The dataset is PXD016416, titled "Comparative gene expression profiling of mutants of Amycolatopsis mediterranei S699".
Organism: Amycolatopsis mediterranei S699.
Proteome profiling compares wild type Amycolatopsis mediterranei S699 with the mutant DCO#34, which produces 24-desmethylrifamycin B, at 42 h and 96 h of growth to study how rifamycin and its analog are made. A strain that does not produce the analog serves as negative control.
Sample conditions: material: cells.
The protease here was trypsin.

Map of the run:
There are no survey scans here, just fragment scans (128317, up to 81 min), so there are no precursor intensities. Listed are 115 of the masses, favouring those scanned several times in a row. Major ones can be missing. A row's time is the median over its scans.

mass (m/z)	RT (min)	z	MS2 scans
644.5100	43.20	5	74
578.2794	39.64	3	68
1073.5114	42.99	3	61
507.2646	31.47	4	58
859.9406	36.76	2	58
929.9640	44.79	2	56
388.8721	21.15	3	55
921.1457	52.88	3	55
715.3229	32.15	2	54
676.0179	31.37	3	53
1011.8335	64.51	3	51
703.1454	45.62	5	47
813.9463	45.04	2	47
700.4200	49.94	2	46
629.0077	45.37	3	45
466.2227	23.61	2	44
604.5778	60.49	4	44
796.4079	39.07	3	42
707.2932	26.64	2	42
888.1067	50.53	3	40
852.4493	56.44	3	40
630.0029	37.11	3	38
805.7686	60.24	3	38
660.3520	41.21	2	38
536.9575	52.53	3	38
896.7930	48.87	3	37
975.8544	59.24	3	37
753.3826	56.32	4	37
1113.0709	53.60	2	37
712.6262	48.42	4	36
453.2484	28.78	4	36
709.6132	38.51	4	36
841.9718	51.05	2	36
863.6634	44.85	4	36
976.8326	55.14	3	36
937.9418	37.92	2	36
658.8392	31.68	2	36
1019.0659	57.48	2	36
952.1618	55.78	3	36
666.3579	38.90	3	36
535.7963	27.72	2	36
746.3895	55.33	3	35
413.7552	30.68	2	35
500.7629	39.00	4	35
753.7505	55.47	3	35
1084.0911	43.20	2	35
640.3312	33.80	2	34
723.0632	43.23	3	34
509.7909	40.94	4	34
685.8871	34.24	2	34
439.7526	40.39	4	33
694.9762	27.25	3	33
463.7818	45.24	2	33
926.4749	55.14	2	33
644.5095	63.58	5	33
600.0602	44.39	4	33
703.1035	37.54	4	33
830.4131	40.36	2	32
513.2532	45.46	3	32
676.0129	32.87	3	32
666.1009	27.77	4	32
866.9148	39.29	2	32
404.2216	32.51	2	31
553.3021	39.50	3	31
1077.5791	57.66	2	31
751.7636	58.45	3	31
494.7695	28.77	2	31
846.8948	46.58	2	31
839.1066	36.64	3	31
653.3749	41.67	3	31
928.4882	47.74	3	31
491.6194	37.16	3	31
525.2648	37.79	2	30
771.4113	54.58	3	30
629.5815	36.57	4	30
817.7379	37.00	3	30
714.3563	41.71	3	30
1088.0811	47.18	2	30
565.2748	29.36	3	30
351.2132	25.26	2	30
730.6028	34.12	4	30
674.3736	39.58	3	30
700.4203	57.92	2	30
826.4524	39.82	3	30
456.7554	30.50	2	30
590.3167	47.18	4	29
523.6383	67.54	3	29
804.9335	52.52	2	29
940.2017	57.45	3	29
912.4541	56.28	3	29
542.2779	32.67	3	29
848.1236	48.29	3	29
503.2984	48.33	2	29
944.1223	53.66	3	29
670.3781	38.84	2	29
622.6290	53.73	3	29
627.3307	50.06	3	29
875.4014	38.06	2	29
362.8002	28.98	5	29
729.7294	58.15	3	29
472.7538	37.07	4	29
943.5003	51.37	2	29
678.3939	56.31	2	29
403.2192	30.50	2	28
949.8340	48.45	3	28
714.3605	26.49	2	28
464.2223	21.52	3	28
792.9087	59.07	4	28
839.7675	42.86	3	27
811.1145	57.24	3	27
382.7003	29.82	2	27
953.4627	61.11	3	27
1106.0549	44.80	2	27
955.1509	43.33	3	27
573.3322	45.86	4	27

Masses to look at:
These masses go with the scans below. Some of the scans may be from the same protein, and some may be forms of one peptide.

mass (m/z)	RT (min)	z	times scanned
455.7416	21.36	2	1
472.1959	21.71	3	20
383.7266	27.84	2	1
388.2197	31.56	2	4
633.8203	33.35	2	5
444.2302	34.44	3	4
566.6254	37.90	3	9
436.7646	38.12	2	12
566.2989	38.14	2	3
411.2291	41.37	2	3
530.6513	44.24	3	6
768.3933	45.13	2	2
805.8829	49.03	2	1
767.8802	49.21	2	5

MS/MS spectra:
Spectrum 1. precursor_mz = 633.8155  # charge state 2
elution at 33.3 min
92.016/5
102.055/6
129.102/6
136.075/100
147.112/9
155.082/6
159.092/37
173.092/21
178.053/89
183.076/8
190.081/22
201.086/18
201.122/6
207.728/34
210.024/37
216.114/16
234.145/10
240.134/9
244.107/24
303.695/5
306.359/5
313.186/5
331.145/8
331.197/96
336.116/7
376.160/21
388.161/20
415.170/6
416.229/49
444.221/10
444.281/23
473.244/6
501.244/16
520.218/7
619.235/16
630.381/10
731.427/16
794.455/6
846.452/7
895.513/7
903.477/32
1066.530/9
Likeliest peptide: EAYGDTSVLPSK
Posterior probability: 0.99
Source protein: Pyruvate carboxylase (RAM_08940, A0A9R0NT92)
Fragment assignments:
92.016/5 [none]
102.055/6 [a1]
129.102/6 [y1-H2O]
136.075/100 [immonium Y]
147.112/9 [y1]
155.082/6 [none]
159.092/37 [none]
173.092/21 [a2]
178.053/89 [none]
183.076/8 [b2-H2O]
190.081/22 [none]
201.086/18 [b2]
201.122/6 [none]
207.728/34 [none]
210.024/37 [none]
216.114/16 [none]
234.145/10 [y2]
240.134/9 [none]
244.107/24 [none]
303.695/5 [none]
306.359/5 [none]
313.186/5 [y3-H2O]
331.145/8 [none]
331.197/96 [y3]
336.116/7 [int(YGD)]
376.160/21 [none]
388.161/20 [none]
415.170/6 [none]
416.229/49 [none]
444.221/10 [none]
444.281/23 [y4]
473.244/6 [none]
501.244/16 [none]
520.218/7 [none]
619.235/16 [b6-H2O]
630.381/10 [y6]
731.427/16 [y7]
794.455/6 [none]
846.452/7 [y8]
895.513/7 [none]
903.477/32 [y9]
1066.530/9 [y10]

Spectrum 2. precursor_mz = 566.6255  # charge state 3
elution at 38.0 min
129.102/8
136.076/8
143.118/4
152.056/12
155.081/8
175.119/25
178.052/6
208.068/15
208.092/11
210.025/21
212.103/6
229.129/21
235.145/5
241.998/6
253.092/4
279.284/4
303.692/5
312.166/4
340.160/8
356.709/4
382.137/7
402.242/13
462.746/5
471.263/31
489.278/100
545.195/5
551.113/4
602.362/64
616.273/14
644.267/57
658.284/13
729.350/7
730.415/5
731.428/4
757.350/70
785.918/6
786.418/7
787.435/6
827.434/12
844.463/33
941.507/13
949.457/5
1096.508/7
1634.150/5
Likeliest peptide: VYDHEIPGGQLSNLR
Posterior probability: 0.99
Source protein: Pyruvate carboxylase (RAM_08940, A0A9R0NT92)
Fragment assignments:
129.102/8 [none]
136.076/8 [immonium Y]
143.118/4 [none]
152.056/12 [none]
155.081/8 [int(PG)]
175.119/25 [y1]
178.052/6 [none]
208.068/15 [none]
208.092/11 [none]
210.025/21 [none]
212.103/6 [int(PGG)]
229.129/21 [none]
235.145/5 [a2]
241.998/6 [none]
253.092/4 [int(DH)]
279.284/4 [none]
303.692/5 [none]
312.166/4 [none]
340.160/8 [int(PGGQ)]
356.709/4 [y6-H2O++]
382.137/7 [int(DHE)]
402.242/13 [y3]
462.746/5 [y9-NH3++]
471.263/31 [y9++]
489.278/100 [y4]
545.195/5 [int(YDHE)]
551.113/4 [none]
602.362/64 [y5]
616.273/14 [a5]
644.267/57 [b5]
658.284/13 [none]
729.350/7 [none]
730.415/5 [y6]
731.428/4 [none]
757.350/70 [b6]
785.918/6 [none]
786.418/7 [none]
787.435/6 [y7]
827.434/12 [y8-NH3]
844.463/33 [y8]
941.507/13 [y9]
949.457/5 [none]
1096.508/7 [b10]
1634.150/5 [none]

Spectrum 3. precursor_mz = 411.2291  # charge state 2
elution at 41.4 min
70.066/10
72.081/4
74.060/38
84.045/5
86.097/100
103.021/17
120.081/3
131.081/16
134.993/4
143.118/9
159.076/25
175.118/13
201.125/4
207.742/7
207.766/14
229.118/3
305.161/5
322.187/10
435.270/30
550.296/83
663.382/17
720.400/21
Likeliest peptide: TGIDIFR
Posterior probability: 0.99
Source protein: Pyruvate carboxylase (RAM_08940, A0A9R0NT92)
Fragment assignments:
70.066/10 [none]
72.081/4 [none]
74.060/38 [a1]
84.045/5 [none]
86.097/100 [immonium L/I]
103.021/17 [none]
120.081/3 [immonium F]
131.081/16 [a2]
134.993/4 [none]
143.118/9 [none]
159.076/25 [b2]
175.118/13 [y1]
201.125/4 [int(ID-CO)]
207.742/7 [none]
207.766/14 [none]
229.118/3 [int(ID)]
305.161/5 [y2-NH3]
322.187/10 [y2]
435.270/30 [y3]
550.296/83 [y4]
663.382/17 [y5]
720.400/21 [y6]

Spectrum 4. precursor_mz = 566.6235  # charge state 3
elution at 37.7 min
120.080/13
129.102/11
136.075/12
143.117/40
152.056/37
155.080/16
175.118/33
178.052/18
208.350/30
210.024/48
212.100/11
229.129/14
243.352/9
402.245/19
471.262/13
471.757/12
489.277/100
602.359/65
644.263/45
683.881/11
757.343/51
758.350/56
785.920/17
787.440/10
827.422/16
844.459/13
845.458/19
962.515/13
Same precursor as scan 2 and at about the same time. The peaks in common include scan 2's b6, y1, y3, y4, y5, y7, y8 and y9++.
Likeliest peptide: VYDHEIPGGQLSNLR
Posterior probability: 0.99
Source protein: Pyruvate carboxylase (RAM_08940, A0A9R0NT92)
Fragment assignments:
120.080/13 [none]
129.102/11 [none]
136.075/12 [immonium Y]
143.117/40 [none]
152.056/37 [none]
155.080/16 [int(PG)]
175.118/33 [y1]
178.052/18 [none]
208.350/30 [none]
210.024/48 [none]
212.100/11 [int(PGG)]
229.129/14 [none]
243.352/9 [none]
402.245/19 [y3]
471.262/13 [y9++]
471.757/12 [none]
489.277/100 [y4]
602.359/65 [y5]
644.263/45 [b5]
683.881/11 [none]
757.343/51 [b6]
758.350/56 [none]
785.920/17 [none]
787.440/10 [y7]
827.422/16 [y8-NH3]
844.459/13 [y8]
845.458/19 [none]
962.515/13 [none]

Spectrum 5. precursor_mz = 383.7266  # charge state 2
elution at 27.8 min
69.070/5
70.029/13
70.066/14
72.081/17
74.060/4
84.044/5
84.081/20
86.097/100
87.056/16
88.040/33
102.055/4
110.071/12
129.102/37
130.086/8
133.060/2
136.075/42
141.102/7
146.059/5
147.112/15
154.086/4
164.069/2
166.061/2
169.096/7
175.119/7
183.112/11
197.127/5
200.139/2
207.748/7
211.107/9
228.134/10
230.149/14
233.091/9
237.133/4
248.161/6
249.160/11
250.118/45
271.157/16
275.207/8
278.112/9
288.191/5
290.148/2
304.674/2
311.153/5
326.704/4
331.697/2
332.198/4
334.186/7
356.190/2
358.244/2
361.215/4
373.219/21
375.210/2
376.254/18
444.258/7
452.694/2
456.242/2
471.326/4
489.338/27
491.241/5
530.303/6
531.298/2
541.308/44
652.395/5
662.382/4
Likeliest peptide: none found

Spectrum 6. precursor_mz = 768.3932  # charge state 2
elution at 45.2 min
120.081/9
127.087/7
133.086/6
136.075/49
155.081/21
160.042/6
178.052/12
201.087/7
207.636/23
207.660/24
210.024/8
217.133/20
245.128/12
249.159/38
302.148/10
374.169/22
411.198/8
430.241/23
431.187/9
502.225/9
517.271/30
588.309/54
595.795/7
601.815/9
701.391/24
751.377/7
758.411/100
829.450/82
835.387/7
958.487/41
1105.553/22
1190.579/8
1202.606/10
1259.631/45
Likeliest peptide: IYGPFEAGLASPTGR
Posterior probability: 0.99
Source protein: Pyruvate carboxylase (RAM_08940, A0A9R0NT92)
Fragment assignments:
120.081/9 [immonium F]
127.087/7 [int(GP-CO)]
133.086/6 [none]
136.075/49 [immonium Y]
155.081/21 [int(GP)]
160.042/6 [none]
178.052/12 [none]
201.087/7 [int(EA)]
207.636/23 [none]
207.660/24 [none]
210.024/8 [none]
217.133/20 [int(PF-CO)]
245.128/12 [int(PF)]
249.159/38 [a2]
302.148/10 [int(GPF)]
374.169/22 [int(PFE)]
411.198/8 [none]
430.241/23 [y4]
431.187/9 [int(GPFE)]
502.225/9 [int(PFEAG)]
517.271/30 [y5]
588.309/54 [y6]
595.795/7 [none]
601.815/9 [y12++]
701.391/24 [y7]
751.377/7 [none]
758.411/100 [y8]
829.450/82 [y9]
835.387/7 [b8]
958.487/41 [y10]
1105.553/22 [y11]
1190.579/8 [none]
1202.606/10 [y12]
1259.631/45 [y13]

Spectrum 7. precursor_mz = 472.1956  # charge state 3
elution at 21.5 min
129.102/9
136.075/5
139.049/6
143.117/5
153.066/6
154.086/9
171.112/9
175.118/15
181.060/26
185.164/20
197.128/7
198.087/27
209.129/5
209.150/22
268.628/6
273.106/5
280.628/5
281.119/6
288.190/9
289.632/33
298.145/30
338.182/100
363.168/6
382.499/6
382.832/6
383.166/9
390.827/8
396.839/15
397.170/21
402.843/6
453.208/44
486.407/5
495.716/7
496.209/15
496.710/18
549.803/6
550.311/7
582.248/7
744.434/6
Likeliest peptide: none found

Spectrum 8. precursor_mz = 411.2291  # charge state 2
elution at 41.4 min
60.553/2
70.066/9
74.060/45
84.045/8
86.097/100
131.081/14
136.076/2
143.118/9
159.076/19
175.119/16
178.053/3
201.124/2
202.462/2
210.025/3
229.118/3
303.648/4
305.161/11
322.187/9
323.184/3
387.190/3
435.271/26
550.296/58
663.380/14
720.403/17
Same precursor as scan 3 and at about the same time. Shared peaks include that scan's b2, y1, y2, y3, y4, y5 and y6.
Likeliest peptide: TGIDIFR
Posterior probability: 0.99
Source protein: Pyruvate carboxylase (RAM_08940, A0A9R0NT92)
Fragment assignments:
60.553/2 [none]
70.066/9 [none]
74.060/45 [a1]
84.045/8 [none]
86.097/100 [immonium L/I]
131.081/14 [a2]
136.076/2 [none]
143.118/9 [none]
159.076/19 [b2]
175.119/16 [y1]
178.053/3 [none]
201.124/2 [int(ID-CO)]
202.462/2 [none]
210.025/3 [none]
229.118/3 [int(ID)]
303.648/4 [none]
305.161/11 [y2-NH3]
322.187/9 [y2]
323.184/3 [none]
387.190/3 [b4]
435.271/26 [y3]
550.296/58 [y4]
663.380/14 [y5]
720.403/17 [y6]

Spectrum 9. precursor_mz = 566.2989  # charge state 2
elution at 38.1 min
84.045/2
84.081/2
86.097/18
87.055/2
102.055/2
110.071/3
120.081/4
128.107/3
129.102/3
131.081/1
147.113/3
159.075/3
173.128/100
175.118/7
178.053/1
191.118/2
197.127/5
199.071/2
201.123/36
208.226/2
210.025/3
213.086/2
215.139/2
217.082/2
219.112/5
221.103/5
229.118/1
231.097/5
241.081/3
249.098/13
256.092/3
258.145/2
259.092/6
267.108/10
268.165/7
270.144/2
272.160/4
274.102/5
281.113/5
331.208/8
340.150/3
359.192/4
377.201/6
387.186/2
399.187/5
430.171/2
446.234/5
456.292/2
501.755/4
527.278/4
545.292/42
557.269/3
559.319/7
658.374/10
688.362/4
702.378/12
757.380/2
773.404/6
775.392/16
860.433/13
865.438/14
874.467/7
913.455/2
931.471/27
Likeliest peptide: SIASDIPATEK
Posterior probability: 0.99
Source protein: Pyruvate carboxylase (RAM_08940, A0A9R0NT92)
Fragment assignments:
84.045/2 [immonium E-H2O]
84.081/2 [immonium K-NH3]
86.097/18 [immonium L/I]
87.055/2 [none]
102.055/2 [immonium E]
110.071/3 [none]
120.081/4 [none]
128.107/3 [none]
129.102/3 [y1-H2O]
131.081/1 [int(AS-CO)]
147.113/3 [y1]
159.075/3 [int(AS)]
173.128/100 [a2]
175.118/7 [none]
178.053/1 [none]
191.118/2 [none]
197.127/5 [none]
199.071/2 [none]
201.123/36 [b2]
208.226/2 [none]
210.025/3 [none]
213.086/2 [int(TE-H2O)]
215.139/2 [none]
217.082/2 [none]
219.112/5 [none]
221.103/5 [none]
229.118/1 [int(DI)]
231.097/5 [int(TE)]
241.081/3 [none]
249.098/13 [none]
256.092/3 [int(ASD-H2O)]
258.145/2 [y2-H2O]
259.092/6 [none]
267.108/10 [none]
268.165/7 [none]
270.144/2 [int(PAT)]
272.160/4 [b3]
274.102/5 [int(ASD)]
281.113/5 [none]
331.208/8 [none]
340.150/3 [none]
359.192/4 [b4]
377.201/6 [y3]
387.186/2 [int(IASD)]
399.187/5 [int(PATE)]
430.171/2 [none]
446.234/5 [none]
456.292/2 [none]
501.755/4 [none]
527.278/4 [y5-H2O]
545.292/42 [y5]
557.269/3 [none]
559.319/7 [none]
658.374/10 [y6]
688.362/4 [none]
702.378/12 [none]
757.380/2 [none]
773.404/6 [y7]
775.392/16 [none]
860.433/13 [y8]
865.438/14 [none]
874.467/7 [none]
913.455/2 [y9-H2O]
931.471/27 [y9]
Another precursor seems to contribute: EEVSELDGVR [z=2] - y1 175.12, b2 259.09, y3 331.21, y4 446.23, y5 559.32, y6 688.36, y7 775.39, y8 874.47

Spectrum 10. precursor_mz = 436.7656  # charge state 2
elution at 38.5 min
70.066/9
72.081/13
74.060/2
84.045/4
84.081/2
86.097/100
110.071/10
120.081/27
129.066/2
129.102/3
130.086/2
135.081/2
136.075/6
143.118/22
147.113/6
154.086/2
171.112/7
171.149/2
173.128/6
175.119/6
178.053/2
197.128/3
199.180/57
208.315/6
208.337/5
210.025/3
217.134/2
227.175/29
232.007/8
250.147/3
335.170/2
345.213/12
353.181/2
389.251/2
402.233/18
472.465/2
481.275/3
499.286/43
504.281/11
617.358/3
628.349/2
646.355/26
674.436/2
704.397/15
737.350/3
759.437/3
Likeliest peptide: LLFPGPTK
Posterior probability: 0.99
Source protein: Pyruvate carboxylase (RAM_08940, A0A9R0NT92)
Fragment assignments:
70.066/9 [immonium P]
72.081/13 [none]
74.060/2 [immonium T]
84.045/4 [none]
84.081/2 [immonium K-NH3]
86.097/100 [immonium L/I]
110.071/10 [none]
120.081/27 [immonium F]
129.066/2 [none]
129.102/3 [y1-H2O]
130.086/2 [y1-NH3]
135.081/2 [none]
136.075/6 [none]
143.118/22 [none]
147.113/6 [y1]
154.086/2 [none]
171.112/7 [none]
171.149/2 [none]
173.128/6 [none]
175.119/6 [none]
178.053/2 [none]
197.128/3 [none]
199.180/57 [a2]
208.315/6 [none]
208.337/5 [none]
210.025/3 [none]
217.134/2 [none]
227.175/29 [b2]
232.007/8 [none]
250.147/3 [y5++]
335.170/2 [none]
345.213/12 [y3]
353.181/2 [int(PGPT)]
389.251/2 [none]
402.233/18 [y4]
472.465/2 [none]
481.275/3 [y5-H2O]
499.286/43 [y5]
504.281/11 [none]
617.358/3 [none]
628.349/2 [y6-H2O]
646.355/26 [y6]
674.436/2 [none]
704.397/15 [none]
737.350/3 [none]
759.437/3 [y7]
Another precursor seems to contribute: GLSLDITR [z=2] - b2 171.11, y1 175.12, y3 389.25, y4 504.28, y5 617.36, y6 704.40

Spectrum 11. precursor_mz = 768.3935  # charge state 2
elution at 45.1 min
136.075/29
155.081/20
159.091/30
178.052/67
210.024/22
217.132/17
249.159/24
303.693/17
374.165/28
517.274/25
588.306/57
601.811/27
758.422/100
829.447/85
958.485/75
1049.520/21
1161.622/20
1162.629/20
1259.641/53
The same precursor as scan 6 and at about the same time. Recurring here: that scan's y5, y6, y8, y9, y10, y12++ and y13.
Likeliest peptide: IYGPFEAGLASPTGR
Posterior probability: 0.99
Source protein: Pyruvate carboxylase (RAM_08940, A0A9R0NT92)
Fragment assignments:
136.075/29 [immonium Y]
155.081/20 [int(GP)]
159.091/30 [none]
178.052/67 [none]
210.024/22 [none]
217.132/17 [none]
249.159/24 [a2]
303.693/17 [none]
374.165/28 [none]
517.274/25 [y5]
588.306/57 [y6]
601.811/27 [y12++]
758.422/100 [y8]
829.447/85 [y9]
958.485/75 [y10]
1049.520/21 [none]
1161.622/20 [none]
1162.629/20 [none]
1259.641/53 [y13]

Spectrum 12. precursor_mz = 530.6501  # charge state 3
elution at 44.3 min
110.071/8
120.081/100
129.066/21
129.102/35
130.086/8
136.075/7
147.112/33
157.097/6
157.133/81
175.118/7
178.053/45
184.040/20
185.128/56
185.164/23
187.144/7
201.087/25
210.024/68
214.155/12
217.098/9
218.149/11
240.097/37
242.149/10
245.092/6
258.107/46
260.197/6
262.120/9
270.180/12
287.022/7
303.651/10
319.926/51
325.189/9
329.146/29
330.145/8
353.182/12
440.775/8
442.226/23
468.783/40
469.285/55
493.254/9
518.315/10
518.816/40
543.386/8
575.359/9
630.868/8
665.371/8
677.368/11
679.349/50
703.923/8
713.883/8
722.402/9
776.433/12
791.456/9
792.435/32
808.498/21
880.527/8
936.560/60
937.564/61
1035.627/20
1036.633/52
Likeliest peptide: LAEQIVGAGAHVLAIK
Posterior probability: 0.99
Source protein: Pyruvate carboxylase (RAM_08940, A0A9R0NT92)
Fragment assignments:
110.071/8 [immonium H]
120.081/100 [none]
129.066/21 [none]
129.102/35 [y1-H2O]
130.086/8 [y1-NH3]
136.075/7 [none]
147.112/33 [y1]
157.097/6 [none]
157.133/81 [a2]
175.118/7 [none]
178.053/45 [none]
184.040/20 [none]
185.128/56 [b2]
185.164/23 [none]
187.144/7 [none]
201.087/25 [none]
210.024/68 [none]
214.155/12 [none]
217.098/9 [none]
218.149/11 [none]
240.097/37 [none]
242.149/10 [none]
245.092/6 [none]
258.107/46 [none]
260.197/6 [y2]
262.120/9 [none]
270.180/12 [int(IVG)]
287.022/7 [none]
303.651/10 [none]
319.926/51 [none]
325.189/9 [none]
329.146/29 [int(AEQ)]
330.145/8 [none]
353.182/12 [none]
440.775/8 [none]
442.226/23 [b4]
468.783/40 [y10++]
469.285/55 [none]
493.254/9 [none]
518.315/10 [y11++]
518.816/40 [none]
543.386/8 [y5]
575.359/9 [none]
630.868/8 [none]
665.371/8 [none]
677.368/11 [none]
679.349/50 [none]
703.923/8 [none]
713.883/8 [none]
722.402/9 [none]
776.433/12 [none]
791.456/9 [none]
792.435/32 [none]
808.498/21 [y8]
880.527/8 [none]
936.560/60 [y10]
937.564/61 [y10 isotope]
1035.627/20 [y11]
1036.633/52 [none]

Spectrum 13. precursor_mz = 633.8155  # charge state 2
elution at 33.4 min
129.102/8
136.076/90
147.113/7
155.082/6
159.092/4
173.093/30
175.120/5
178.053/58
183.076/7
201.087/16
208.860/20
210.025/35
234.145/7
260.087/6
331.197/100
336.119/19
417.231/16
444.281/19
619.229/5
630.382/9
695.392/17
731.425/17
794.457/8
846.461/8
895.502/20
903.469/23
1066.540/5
Same precursor as scan 1 and at about the same time. The peaks in common include that scan's y2, y3, y4, y6, y7, y8, y9 and y10.
Likeliest peptide: EAYGDTSVLPSK
Posterior probability: 0.99
Source protein: Pyruvate carboxylase (RAM_08940, A0A9R0NT92)
Fragment assignments:
129.102/8 [y1-H2O]
136.076/90 [immonium Y]
147.113/7 [y1]
155.082/6 [none]
159.092/4 [none]
173.093/30 [a2]
175.120/5 [none]
178.053/58 [none]
183.076/7 [b2-H2O]
201.087/16 [b2]
208.860/20 [none]
210.025/35 [none]
234.145/7 [y2]
260.087/6 [none]
331.197/100 [y3]
336.119/19 [int(YGD)]
417.231/16 [none]
444.281/19 [y4]
619.229/5 [b6-H2O]
630.382/9 [y6]
695.392/17 [none]
731.425/17 [y7]
794.457/8 [none]
846.461/8 [y8]
895.502/20 [none]
903.469/23 [y9]
1066.540/5 [y10]

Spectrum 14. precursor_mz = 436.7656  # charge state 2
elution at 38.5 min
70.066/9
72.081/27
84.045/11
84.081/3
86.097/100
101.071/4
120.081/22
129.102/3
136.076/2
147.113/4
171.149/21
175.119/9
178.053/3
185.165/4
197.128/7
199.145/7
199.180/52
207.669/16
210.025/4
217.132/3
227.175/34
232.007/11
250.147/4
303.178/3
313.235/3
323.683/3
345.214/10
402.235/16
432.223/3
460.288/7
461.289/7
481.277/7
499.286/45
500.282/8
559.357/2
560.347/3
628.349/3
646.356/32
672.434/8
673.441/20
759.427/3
The same precursor as scan 10 and at about the same time. The peaks in common include scan 10's b2, y1, y3, y4, y5, y5++ and y6.
Likeliest peptide: LLFPGPTK
Posterior probability: 0.99
Source protein: Pyruvate carboxylase (RAM_08940, A0A9R0NT92)
Fragment assignments:
70.066/9 [immonium P]
72.081/27 [none]
84.045/11 [none]
84.081/3 [immonium K-NH3]
86.097/100 [immonium L/I]
101.071/4 [none]
120.081/22 [immonium F]
129.102/3 [y1-H2O]
136.076/2 [none]
147.113/4 [y1]
171.149/21 [none]
175.119/9 [none]
178.053/3 [none]
185.165/4 [none]
197.128/7 [none]
199.145/7 [none]
199.180/52 [a2]
207.669/16 [none]
210.025/4 [none]
217.132/3 [none]
227.175/34 [b2]
232.007/11 [none]
250.147/4 [y5++]
303.178/3 [none]
313.235/3 [none]
323.683/3 [y6++]
345.214/10 [y3]
402.235/16 [y4]
432.223/3 [none]
460.288/7 [none]
461.289/7 [none]
481.277/7 [y5-H2O]
499.286/45 [y5]
500.282/8 [none]
559.357/2 [none]
560.347/3 [none]
628.349/3 [y6-H2O]
646.356/32 [y6]
672.434/8 [none]
673.441/20 [none]
759.427/3 [none]

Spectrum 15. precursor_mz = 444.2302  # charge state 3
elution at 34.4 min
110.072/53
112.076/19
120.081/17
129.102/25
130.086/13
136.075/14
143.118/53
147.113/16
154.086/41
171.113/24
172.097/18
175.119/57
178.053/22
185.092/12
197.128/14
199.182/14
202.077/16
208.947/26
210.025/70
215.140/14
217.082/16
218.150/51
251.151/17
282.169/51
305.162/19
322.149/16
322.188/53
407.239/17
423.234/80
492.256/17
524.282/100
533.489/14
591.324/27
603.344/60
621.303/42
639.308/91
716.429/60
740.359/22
Likeliest peptide: SPHIGVTDTTFR
Posterior probability: 0.99
Source protein: Pyruvate carboxylase (RAM_08940, A0A9R0NT92)
Fragment assignments:
110.072/53 [immonium H]
112.076/19 [none]
120.081/17 [immonium F]
129.102/25 [none]
130.086/13 [none]
136.075/14 [none]
143.118/53 [int(IG-CO)]
147.113/16 [none]
154.086/41 [none]
171.113/24 [int(IG)]
172.097/18 [none]
175.119/57 [y1]
178.053/22 [none]
185.092/12 [b2]
197.128/14 [none]
199.182/14 [none]
202.077/16 [none]
208.947/26 [none]
210.025/70 [none]
215.140/14 [none]
217.082/16 [int(TD)]
218.150/51 [none]
251.151/17 [int(HI)]
282.169/51 [none]
305.162/19 [y2-NH3]
322.149/16 [b3]
322.188/53 [y2]
407.239/17 [int(HIGV)]
423.234/80 [y3]
492.256/17 [b5]
524.282/100 [y4]
533.489/14 [none]
591.324/27 [b6]
603.344/60 [none]
621.303/42 [y5-H2O]
639.308/91 [y5]
716.429/60 [none]
740.359/22 [y6]

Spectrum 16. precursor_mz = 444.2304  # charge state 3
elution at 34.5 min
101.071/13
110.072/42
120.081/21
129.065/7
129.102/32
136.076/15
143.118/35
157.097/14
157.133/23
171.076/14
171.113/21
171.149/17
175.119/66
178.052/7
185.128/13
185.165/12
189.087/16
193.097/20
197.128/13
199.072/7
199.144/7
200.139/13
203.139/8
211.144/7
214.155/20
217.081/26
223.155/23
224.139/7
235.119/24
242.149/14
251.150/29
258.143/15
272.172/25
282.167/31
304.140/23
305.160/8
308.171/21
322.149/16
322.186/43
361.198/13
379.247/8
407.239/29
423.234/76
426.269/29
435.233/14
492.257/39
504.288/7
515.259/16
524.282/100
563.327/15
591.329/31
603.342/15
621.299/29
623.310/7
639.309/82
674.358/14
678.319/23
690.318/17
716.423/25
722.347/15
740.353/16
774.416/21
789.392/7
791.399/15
The same precursor as scan 15 and at about the same time. Recurring here: scan 15's b5, b6, y1, y2, y3, y4, y5 and y6.
Likeliest peptide: SPHIGVTDTTFR
Posterior probability: 0.99
Source protein: Pyruvate carboxylase (RAM_08940, A0A9R0NT92)
Fragment assignments:
101.071/13 [none]
110.072/42 [immonium H]
120.081/21 [immonium F]
129.065/7 [none]
129.102/32 [none]
136.076/15 [none]
143.118/35 [int(IG-CO)]
157.097/14 [a2]
157.133/23 [none]
171.076/14 [none]
171.113/21 [int(IG)]
171.149/17 [none]
175.119/66 [y1]
178.052/7 [none]
185.128/13 [none]
185.165/12 [none]
189.087/16 [int(TD-CO)]
193.097/20 [none]
197.128/13 [none]
199.072/7 [int(TD-H2O)]
199.144/7 [none]
200.139/13 [none]
203.139/8 [none]
211.144/7 [none]
214.155/20 [none]
217.081/26 [int(TD)]
223.155/23 [int(HI-CO)]
224.139/7 [none]
235.119/24 [int(PH)]
242.149/14 [none]
251.150/29 [int(HI)]
258.143/15 [int(GVT)]
272.172/25 [none]
282.167/31 [none]
304.140/23 [b3-H2O]
305.160/8 [y2-NH3]
308.171/21 [int(HIG)]
322.149/16 [b3]
322.186/43 [y2]
361.198/13 [none]
379.247/8 [none]
407.239/29 [a4]
423.234/76 [y3]
426.269/29 [none]
435.233/14 [b4]
492.257/39 [b5]
504.288/7 [none]
515.259/16 [none]
524.282/100 [y4]
563.327/15 [a6]
591.329/31 [b6]
603.342/15 [none]
621.299/29 [y5-H2O]
623.310/7 [none]
639.309/82 [y5]
674.358/14 [b7-H2O]
678.319/23 [none]
690.318/17 [none]
716.423/25 [none]
722.347/15 [y6-H2O]
740.353/16 [y6]
774.416/21 [none]
789.392/7 [b8-H2O]
791.399/15 [none]

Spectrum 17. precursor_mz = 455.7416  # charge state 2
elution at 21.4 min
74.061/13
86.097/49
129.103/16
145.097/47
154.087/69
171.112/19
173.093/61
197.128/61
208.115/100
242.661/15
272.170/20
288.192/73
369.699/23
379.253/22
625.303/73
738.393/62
Likeliest peptide: TALSEHPR
Posterior probability: 0.90
Source protein: Pyruvate carboxylase (RAM_08940, A0A9R0NT92)
Fragment assignments:
74.061/13 [a1]
86.097/49 [immonium L/I]
129.103/16 [none]
145.097/47 [a2]
154.087/69 [none]
171.112/19 [none]
173.093/61 [b2]
197.128/61 [none]
208.115/100 [none]
242.661/15 [none]
272.170/20 [y2]
288.192/73 [none]
369.699/23 [y6++]
379.253/22 [none]
625.303/73 [y5]
738.393/62 [y6]

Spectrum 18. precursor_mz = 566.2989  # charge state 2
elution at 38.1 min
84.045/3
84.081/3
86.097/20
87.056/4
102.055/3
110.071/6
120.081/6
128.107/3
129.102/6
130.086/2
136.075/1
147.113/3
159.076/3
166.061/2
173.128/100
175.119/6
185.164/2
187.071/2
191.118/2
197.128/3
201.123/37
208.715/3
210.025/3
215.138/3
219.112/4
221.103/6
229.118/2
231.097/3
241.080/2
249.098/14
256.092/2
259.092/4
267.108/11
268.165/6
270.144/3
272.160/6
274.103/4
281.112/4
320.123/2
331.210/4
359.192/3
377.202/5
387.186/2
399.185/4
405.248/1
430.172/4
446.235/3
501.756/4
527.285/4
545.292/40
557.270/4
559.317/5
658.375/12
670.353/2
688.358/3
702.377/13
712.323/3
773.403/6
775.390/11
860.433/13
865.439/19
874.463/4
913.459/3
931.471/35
The same precursor as scan 9 and at about the same time. Recurring here: that scan's b4, y1, y3, y5, y6, y7, y8 and y9.
Likeliest peptide: SIASDIPATEK
Posterior probability: 0.99
Source protein: Pyruvate carboxylase (RAM_08940, A0A9R0NT92)
Fragment assignments:
84.045/3 [immonium E-H2O]
84.081/3 [immonium K-NH3]
86.097/20 [immonium L/I]
87.056/4 [none]
102.055/3 [immonium E]
110.071/6 [none]
120.081/6 [none]
128.107/3 [none]
129.102/6 [y1-H2O]
130.086/2 [y1-NH3]
136.075/1 [none]
147.113/3 [y1]
159.076/3 [int(AS)]
166.061/2 [none]
173.128/100 [a2]
175.119/6 [none]
185.164/2 [none]
187.071/2 [none]
191.118/2 [none]
197.128/3 [none]
201.123/37 [b2]
208.715/3 [none]
210.025/3 [none]
215.138/3 [none]
219.112/4 [none]
221.103/6 [none]
229.118/2 [int(DI)]
231.097/3 [int(TE)]
241.080/2 [none]
249.098/14 [none]
256.092/2 [int(ASD-H2O)]
259.092/4 [none]
267.108/11 [none]
268.165/6 [none]
270.144/3 [int(PAT)]
272.160/6 [b3]
274.103/4 [int(ASD)]
281.112/4 [none]
320.123/2 [none]
331.210/4 [none]
359.192/3 [b4]
377.202/5 [y3]
387.186/2 [int(IASD)]
399.185/4 [int(PATE)]
405.248/1 [none]
430.172/4 [none]
446.235/3 [none]
501.756/4 [none]
527.285/4 [y5-H2O]
545.292/40 [y5]
557.270/4 [none]
559.317/5 [none]
658.375/12 [y6]
670.353/2 [none]
688.358/3 [none]
702.377/13 [none]
712.323/3 [none]
773.403/6 [y7]
775.390/11 [none]
860.433/13 [y8]
865.439/19 [none]
874.463/4 [none]
913.459/3 [y9-H2O]
931.471/35 [y9]
Another precursor seems to contribute: EEVSELDGVR [z=2] - y1 175.12, b2 259.09, y3 331.21, y4 446.24, y5 559.32, y6 688.36, y7 775.39, y8 874.46

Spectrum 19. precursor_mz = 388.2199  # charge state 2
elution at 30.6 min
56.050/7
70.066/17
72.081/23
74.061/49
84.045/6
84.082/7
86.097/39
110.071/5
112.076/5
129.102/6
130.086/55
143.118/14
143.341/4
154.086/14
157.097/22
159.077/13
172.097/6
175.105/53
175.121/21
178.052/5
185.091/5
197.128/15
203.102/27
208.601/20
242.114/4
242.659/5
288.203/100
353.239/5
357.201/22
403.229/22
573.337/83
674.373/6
Likeliest peptide: TTGLDLR
Posterior probability: 0.99
Source protein: Pyruvate carboxylase (RAM_08940, A0A9R0NT92)
Fragment assignments:
56.050/7 [none]
70.066/17 [none]
72.081/23 [none]
74.061/49 [a1]
84.045/6 [none]
84.082/7 [none]
86.097/39 [immonium L/I]
110.071/5 [none]
112.076/5 [none]
129.102/6 [none]
130.086/55 [none]
143.118/14 [none]
143.341/4 [none]
154.086/14 [none]
157.097/22 [none]
159.077/13 [int(TG)]
172.097/6 [none]
175.105/53 [a2]
175.121/21 [y1]
178.052/5 [none]
185.091/5 [b2-H2O]
197.128/15 [none]
203.102/27 [b2]
208.601/20 [none]
242.114/4 [b3-H2O]
242.659/5 [none]
288.203/100 [y2]
353.239/5 [none]
357.201/22 [none]
403.229/22 [y3]
573.337/83 [y5]
674.373/6 [y6]

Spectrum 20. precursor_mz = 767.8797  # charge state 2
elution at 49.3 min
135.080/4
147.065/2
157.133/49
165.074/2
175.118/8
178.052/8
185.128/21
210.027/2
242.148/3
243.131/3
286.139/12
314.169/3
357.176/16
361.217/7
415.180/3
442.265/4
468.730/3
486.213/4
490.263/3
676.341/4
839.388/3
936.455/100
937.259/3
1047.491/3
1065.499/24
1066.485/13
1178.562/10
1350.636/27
Likeliest peptide: AIGDLEPYWESVR
Posterior probability: 0.99
Source protein: Pyruvate carboxylase (RAM_08940, A0A9R0NT92)
Fragment assignments:
135.080/4 [none]
147.065/2 [none]
157.133/49 [a2]
165.074/2 [none]
175.118/8 [y1]
178.052/8 [none]
185.128/21 [b2]
210.027/2 [none]
242.148/3 [b3]
243.131/3 [int(LE)]
286.139/12 [int(IGD)]
314.169/3 [none]
357.176/16 [b4]
361.217/7 [y3]
415.180/3 [int(GDLE)]
442.265/4 [none]
468.730/3 [y7++]
486.213/4 [none]
490.263/3 [y4]
676.341/4 [y5]
839.388/3 [y6]
936.455/100 [y7]
937.259/3 [none]
1047.491/3 [y8-H2O]
1065.499/24 [y8]
1066.485/13 [none]
1178.562/10 [y9]
1350.636/27 [y11]

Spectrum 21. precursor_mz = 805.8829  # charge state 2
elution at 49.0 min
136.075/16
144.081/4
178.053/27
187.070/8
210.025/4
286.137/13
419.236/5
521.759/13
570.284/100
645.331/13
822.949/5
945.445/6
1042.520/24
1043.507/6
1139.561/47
Likeliest peptide: GELGDPPGGWPEPFR
Posterior probability: 0.90
Source protein: Pyruvate carboxylase (RAM_08940, A0A9R0NT92)
Fragment assignments:
136.075/16 [none]
144.081/4 [none]
178.053/27 [none]
187.070/8 [b2]
210.025/4 [none]
286.137/13 [int(LGD)]
419.236/5 [y3]
521.759/13 [y9++]
570.284/100 [y10++]
645.331/13 [y5]
822.949/5 [none]
945.445/6 [y8]
1042.520/24 [y9]
1043.507/6 [none]
1139.561/47 [y10]

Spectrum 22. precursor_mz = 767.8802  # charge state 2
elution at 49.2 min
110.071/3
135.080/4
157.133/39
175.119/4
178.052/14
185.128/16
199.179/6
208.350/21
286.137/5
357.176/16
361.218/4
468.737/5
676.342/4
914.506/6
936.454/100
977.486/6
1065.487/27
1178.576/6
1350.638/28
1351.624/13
Same precursor as scan 20 and at about the same time. Recurring here: that scan's y1, y3, y5, y7, y7++, y8, y9 and y11.
Likeliest peptide: AIGDLEPYWESVR
Posterior probability: 0.99
Source protein: Pyruvate carboxylase (RAM_08940, A0A9R0NT92)
Fragment assignments:
110.071/3 [none]
135.080/4 [none]
157.133/39 [a2]
175.119/4 [y1]
178.052/14 [none]
185.128/16 [b2]
199.179/6 [none]
208.350/21 [none]
286.137/5 [int(IGD)]
357.176/16 [b4]
361.218/4 [y3]
468.737/5 [y7++]
676.342/4 [y5]
914.506/6 [none]
936.454/100 [y7]
977.486/6 [none]
1065.487/27 [y8]
1178.576/6 [y9]
1350.638/28 [y11]
1351.624/13 [none]

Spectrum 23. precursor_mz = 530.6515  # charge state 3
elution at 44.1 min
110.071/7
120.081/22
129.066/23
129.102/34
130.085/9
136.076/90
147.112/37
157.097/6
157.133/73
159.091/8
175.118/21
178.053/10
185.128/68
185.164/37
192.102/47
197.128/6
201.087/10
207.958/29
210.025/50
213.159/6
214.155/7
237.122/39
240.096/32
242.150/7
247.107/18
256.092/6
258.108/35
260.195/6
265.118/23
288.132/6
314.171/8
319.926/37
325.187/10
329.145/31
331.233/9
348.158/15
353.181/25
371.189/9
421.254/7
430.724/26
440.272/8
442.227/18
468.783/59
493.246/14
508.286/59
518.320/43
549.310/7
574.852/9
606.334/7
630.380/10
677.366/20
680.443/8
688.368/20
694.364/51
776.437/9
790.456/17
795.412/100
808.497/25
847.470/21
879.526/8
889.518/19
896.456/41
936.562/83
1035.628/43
Same precursor as scan 12 and at about the same time. The peaks in common include scan 12's b4, y1, y2, y8, y10, y10++, y11 and y11++.
Likeliest peptide: LAEQIVGAGAHVLAIK
Posterior probability: 0.99
Source protein: Pyruvate carboxylase (RAM_08940, A0A9R0NT92)
Fragment assignments:
110.071/7 [immonium H]
120.081/22 [none]
129.066/23 [none]
129.102/34 [y1-H2O]
130.085/9 [y1-NH3]
136.076/90 [none]
147.112/37 [y1]
157.097/6 [none]
157.133/73 [a2]
159.091/8 [none]
175.118/21 [none]
178.053/10 [none]
185.128/68 [b2]
185.164/37 [none]
192.102/47 [none]
197.128/6 [none]
201.087/10 [none]
207.958/29 [none]
210.025/50 [none]
213.159/6 [none]
214.155/7 [none]
237.122/39 [none]
240.096/32 [none]
242.150/7 [none]
247.107/18 [none]
256.092/6 [none]
258.108/35 [none]
260.195/6 [y2]
265.118/23 [none]
288.132/6 [none]
314.171/8 [b3]
319.926/37 [none]
325.187/10 [none]
329.145/31 [int(AEQ)]
331.233/9 [y3]
348.158/15 [none]
353.181/25 [int(EQI-H2O)]
371.189/9 [int(EQI)]
421.254/7 [none]
430.724/26 [none]
440.272/8 [y9++]
442.227/18 [b4]
468.783/59 [y10++]
493.246/14 [none]
508.286/59 [none]
518.320/43 [y11++]
549.310/7 [none]
574.852/9 [y12++]
606.334/7 [none]
630.380/10 [y13-NH3++]
677.366/20 [none]
680.443/8 [y6]
688.368/20 [none]
694.364/51 [b7-NH3]
776.437/9 [none]
790.456/17 [none]
795.412/100 [none]
808.497/25 [y8]
847.470/21 [none]
879.526/8 [y9]
889.518/19 [none]
896.456/41 [none]
936.562/83 [y10]
1035.628/43 [y11]
Another precursor seems to contribute: YTTWSVFR [z=2] - y1 175.12, b2 265.12, y3 421.25, y4 508.29, y6 795.41, y7 896.46

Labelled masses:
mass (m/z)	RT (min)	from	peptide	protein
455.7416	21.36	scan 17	TALSEHPR	Pyruvate carboxylase (A0A9R0NT92)
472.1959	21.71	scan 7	unknown	-
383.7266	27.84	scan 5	unknown	-
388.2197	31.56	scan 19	TTGLDLR	Pyruvate carboxylase (A0A9R0NT92)
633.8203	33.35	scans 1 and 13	EAYGDTSVLPSK	Pyruvate carboxylase (A0A9R0NT92)
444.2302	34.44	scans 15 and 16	SPHIGVTDTTFR	Pyruvate carboxylase (A0A9R0NT92)
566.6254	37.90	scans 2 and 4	VYDHEIPGGQLSNLR	Pyruvate carboxylase (A0A9R0NT92)
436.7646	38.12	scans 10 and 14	LLFPGPTK	Pyruvate carboxylase (A0A9R0NT92)
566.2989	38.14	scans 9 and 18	SIASDIPATEK	Pyruvate carboxylase (A0A9R0NT92)
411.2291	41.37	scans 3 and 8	TGIDIFR	Pyruvate carboxylase (A0A9R0NT92)
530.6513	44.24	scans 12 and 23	LAEQIVGAGAHVLAIK	Pyruvate carboxylase (A0A9R0NT92)
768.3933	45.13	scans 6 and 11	IYGPFEAGLASPTGR	Pyruvate carboxylase (A0A9R0NT92)
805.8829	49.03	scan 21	GELGDPPGGWPEPFR	Pyruvate carboxylase (A0A9R0NT92)
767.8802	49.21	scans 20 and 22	AIGDLEPYWESVR	Pyruvate carboxylase (A0A9R0NT92)

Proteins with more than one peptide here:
- Scans 1, 2, 3, 4, 6, 8, 9, 10, 11, 12, 13, 14, 15, 16, 17, 18, 19, 20, 21, 22 and 23: 12 peptides of Pyruvate carboxylase (RAM_08940, A0A9R0NT92). These scans cover residues 522-533, 631-637, 689-704, 785-804, 806-835, 910-924, 946-953, 959-966, 973-984 and 1041-1051 of its 1125 residues.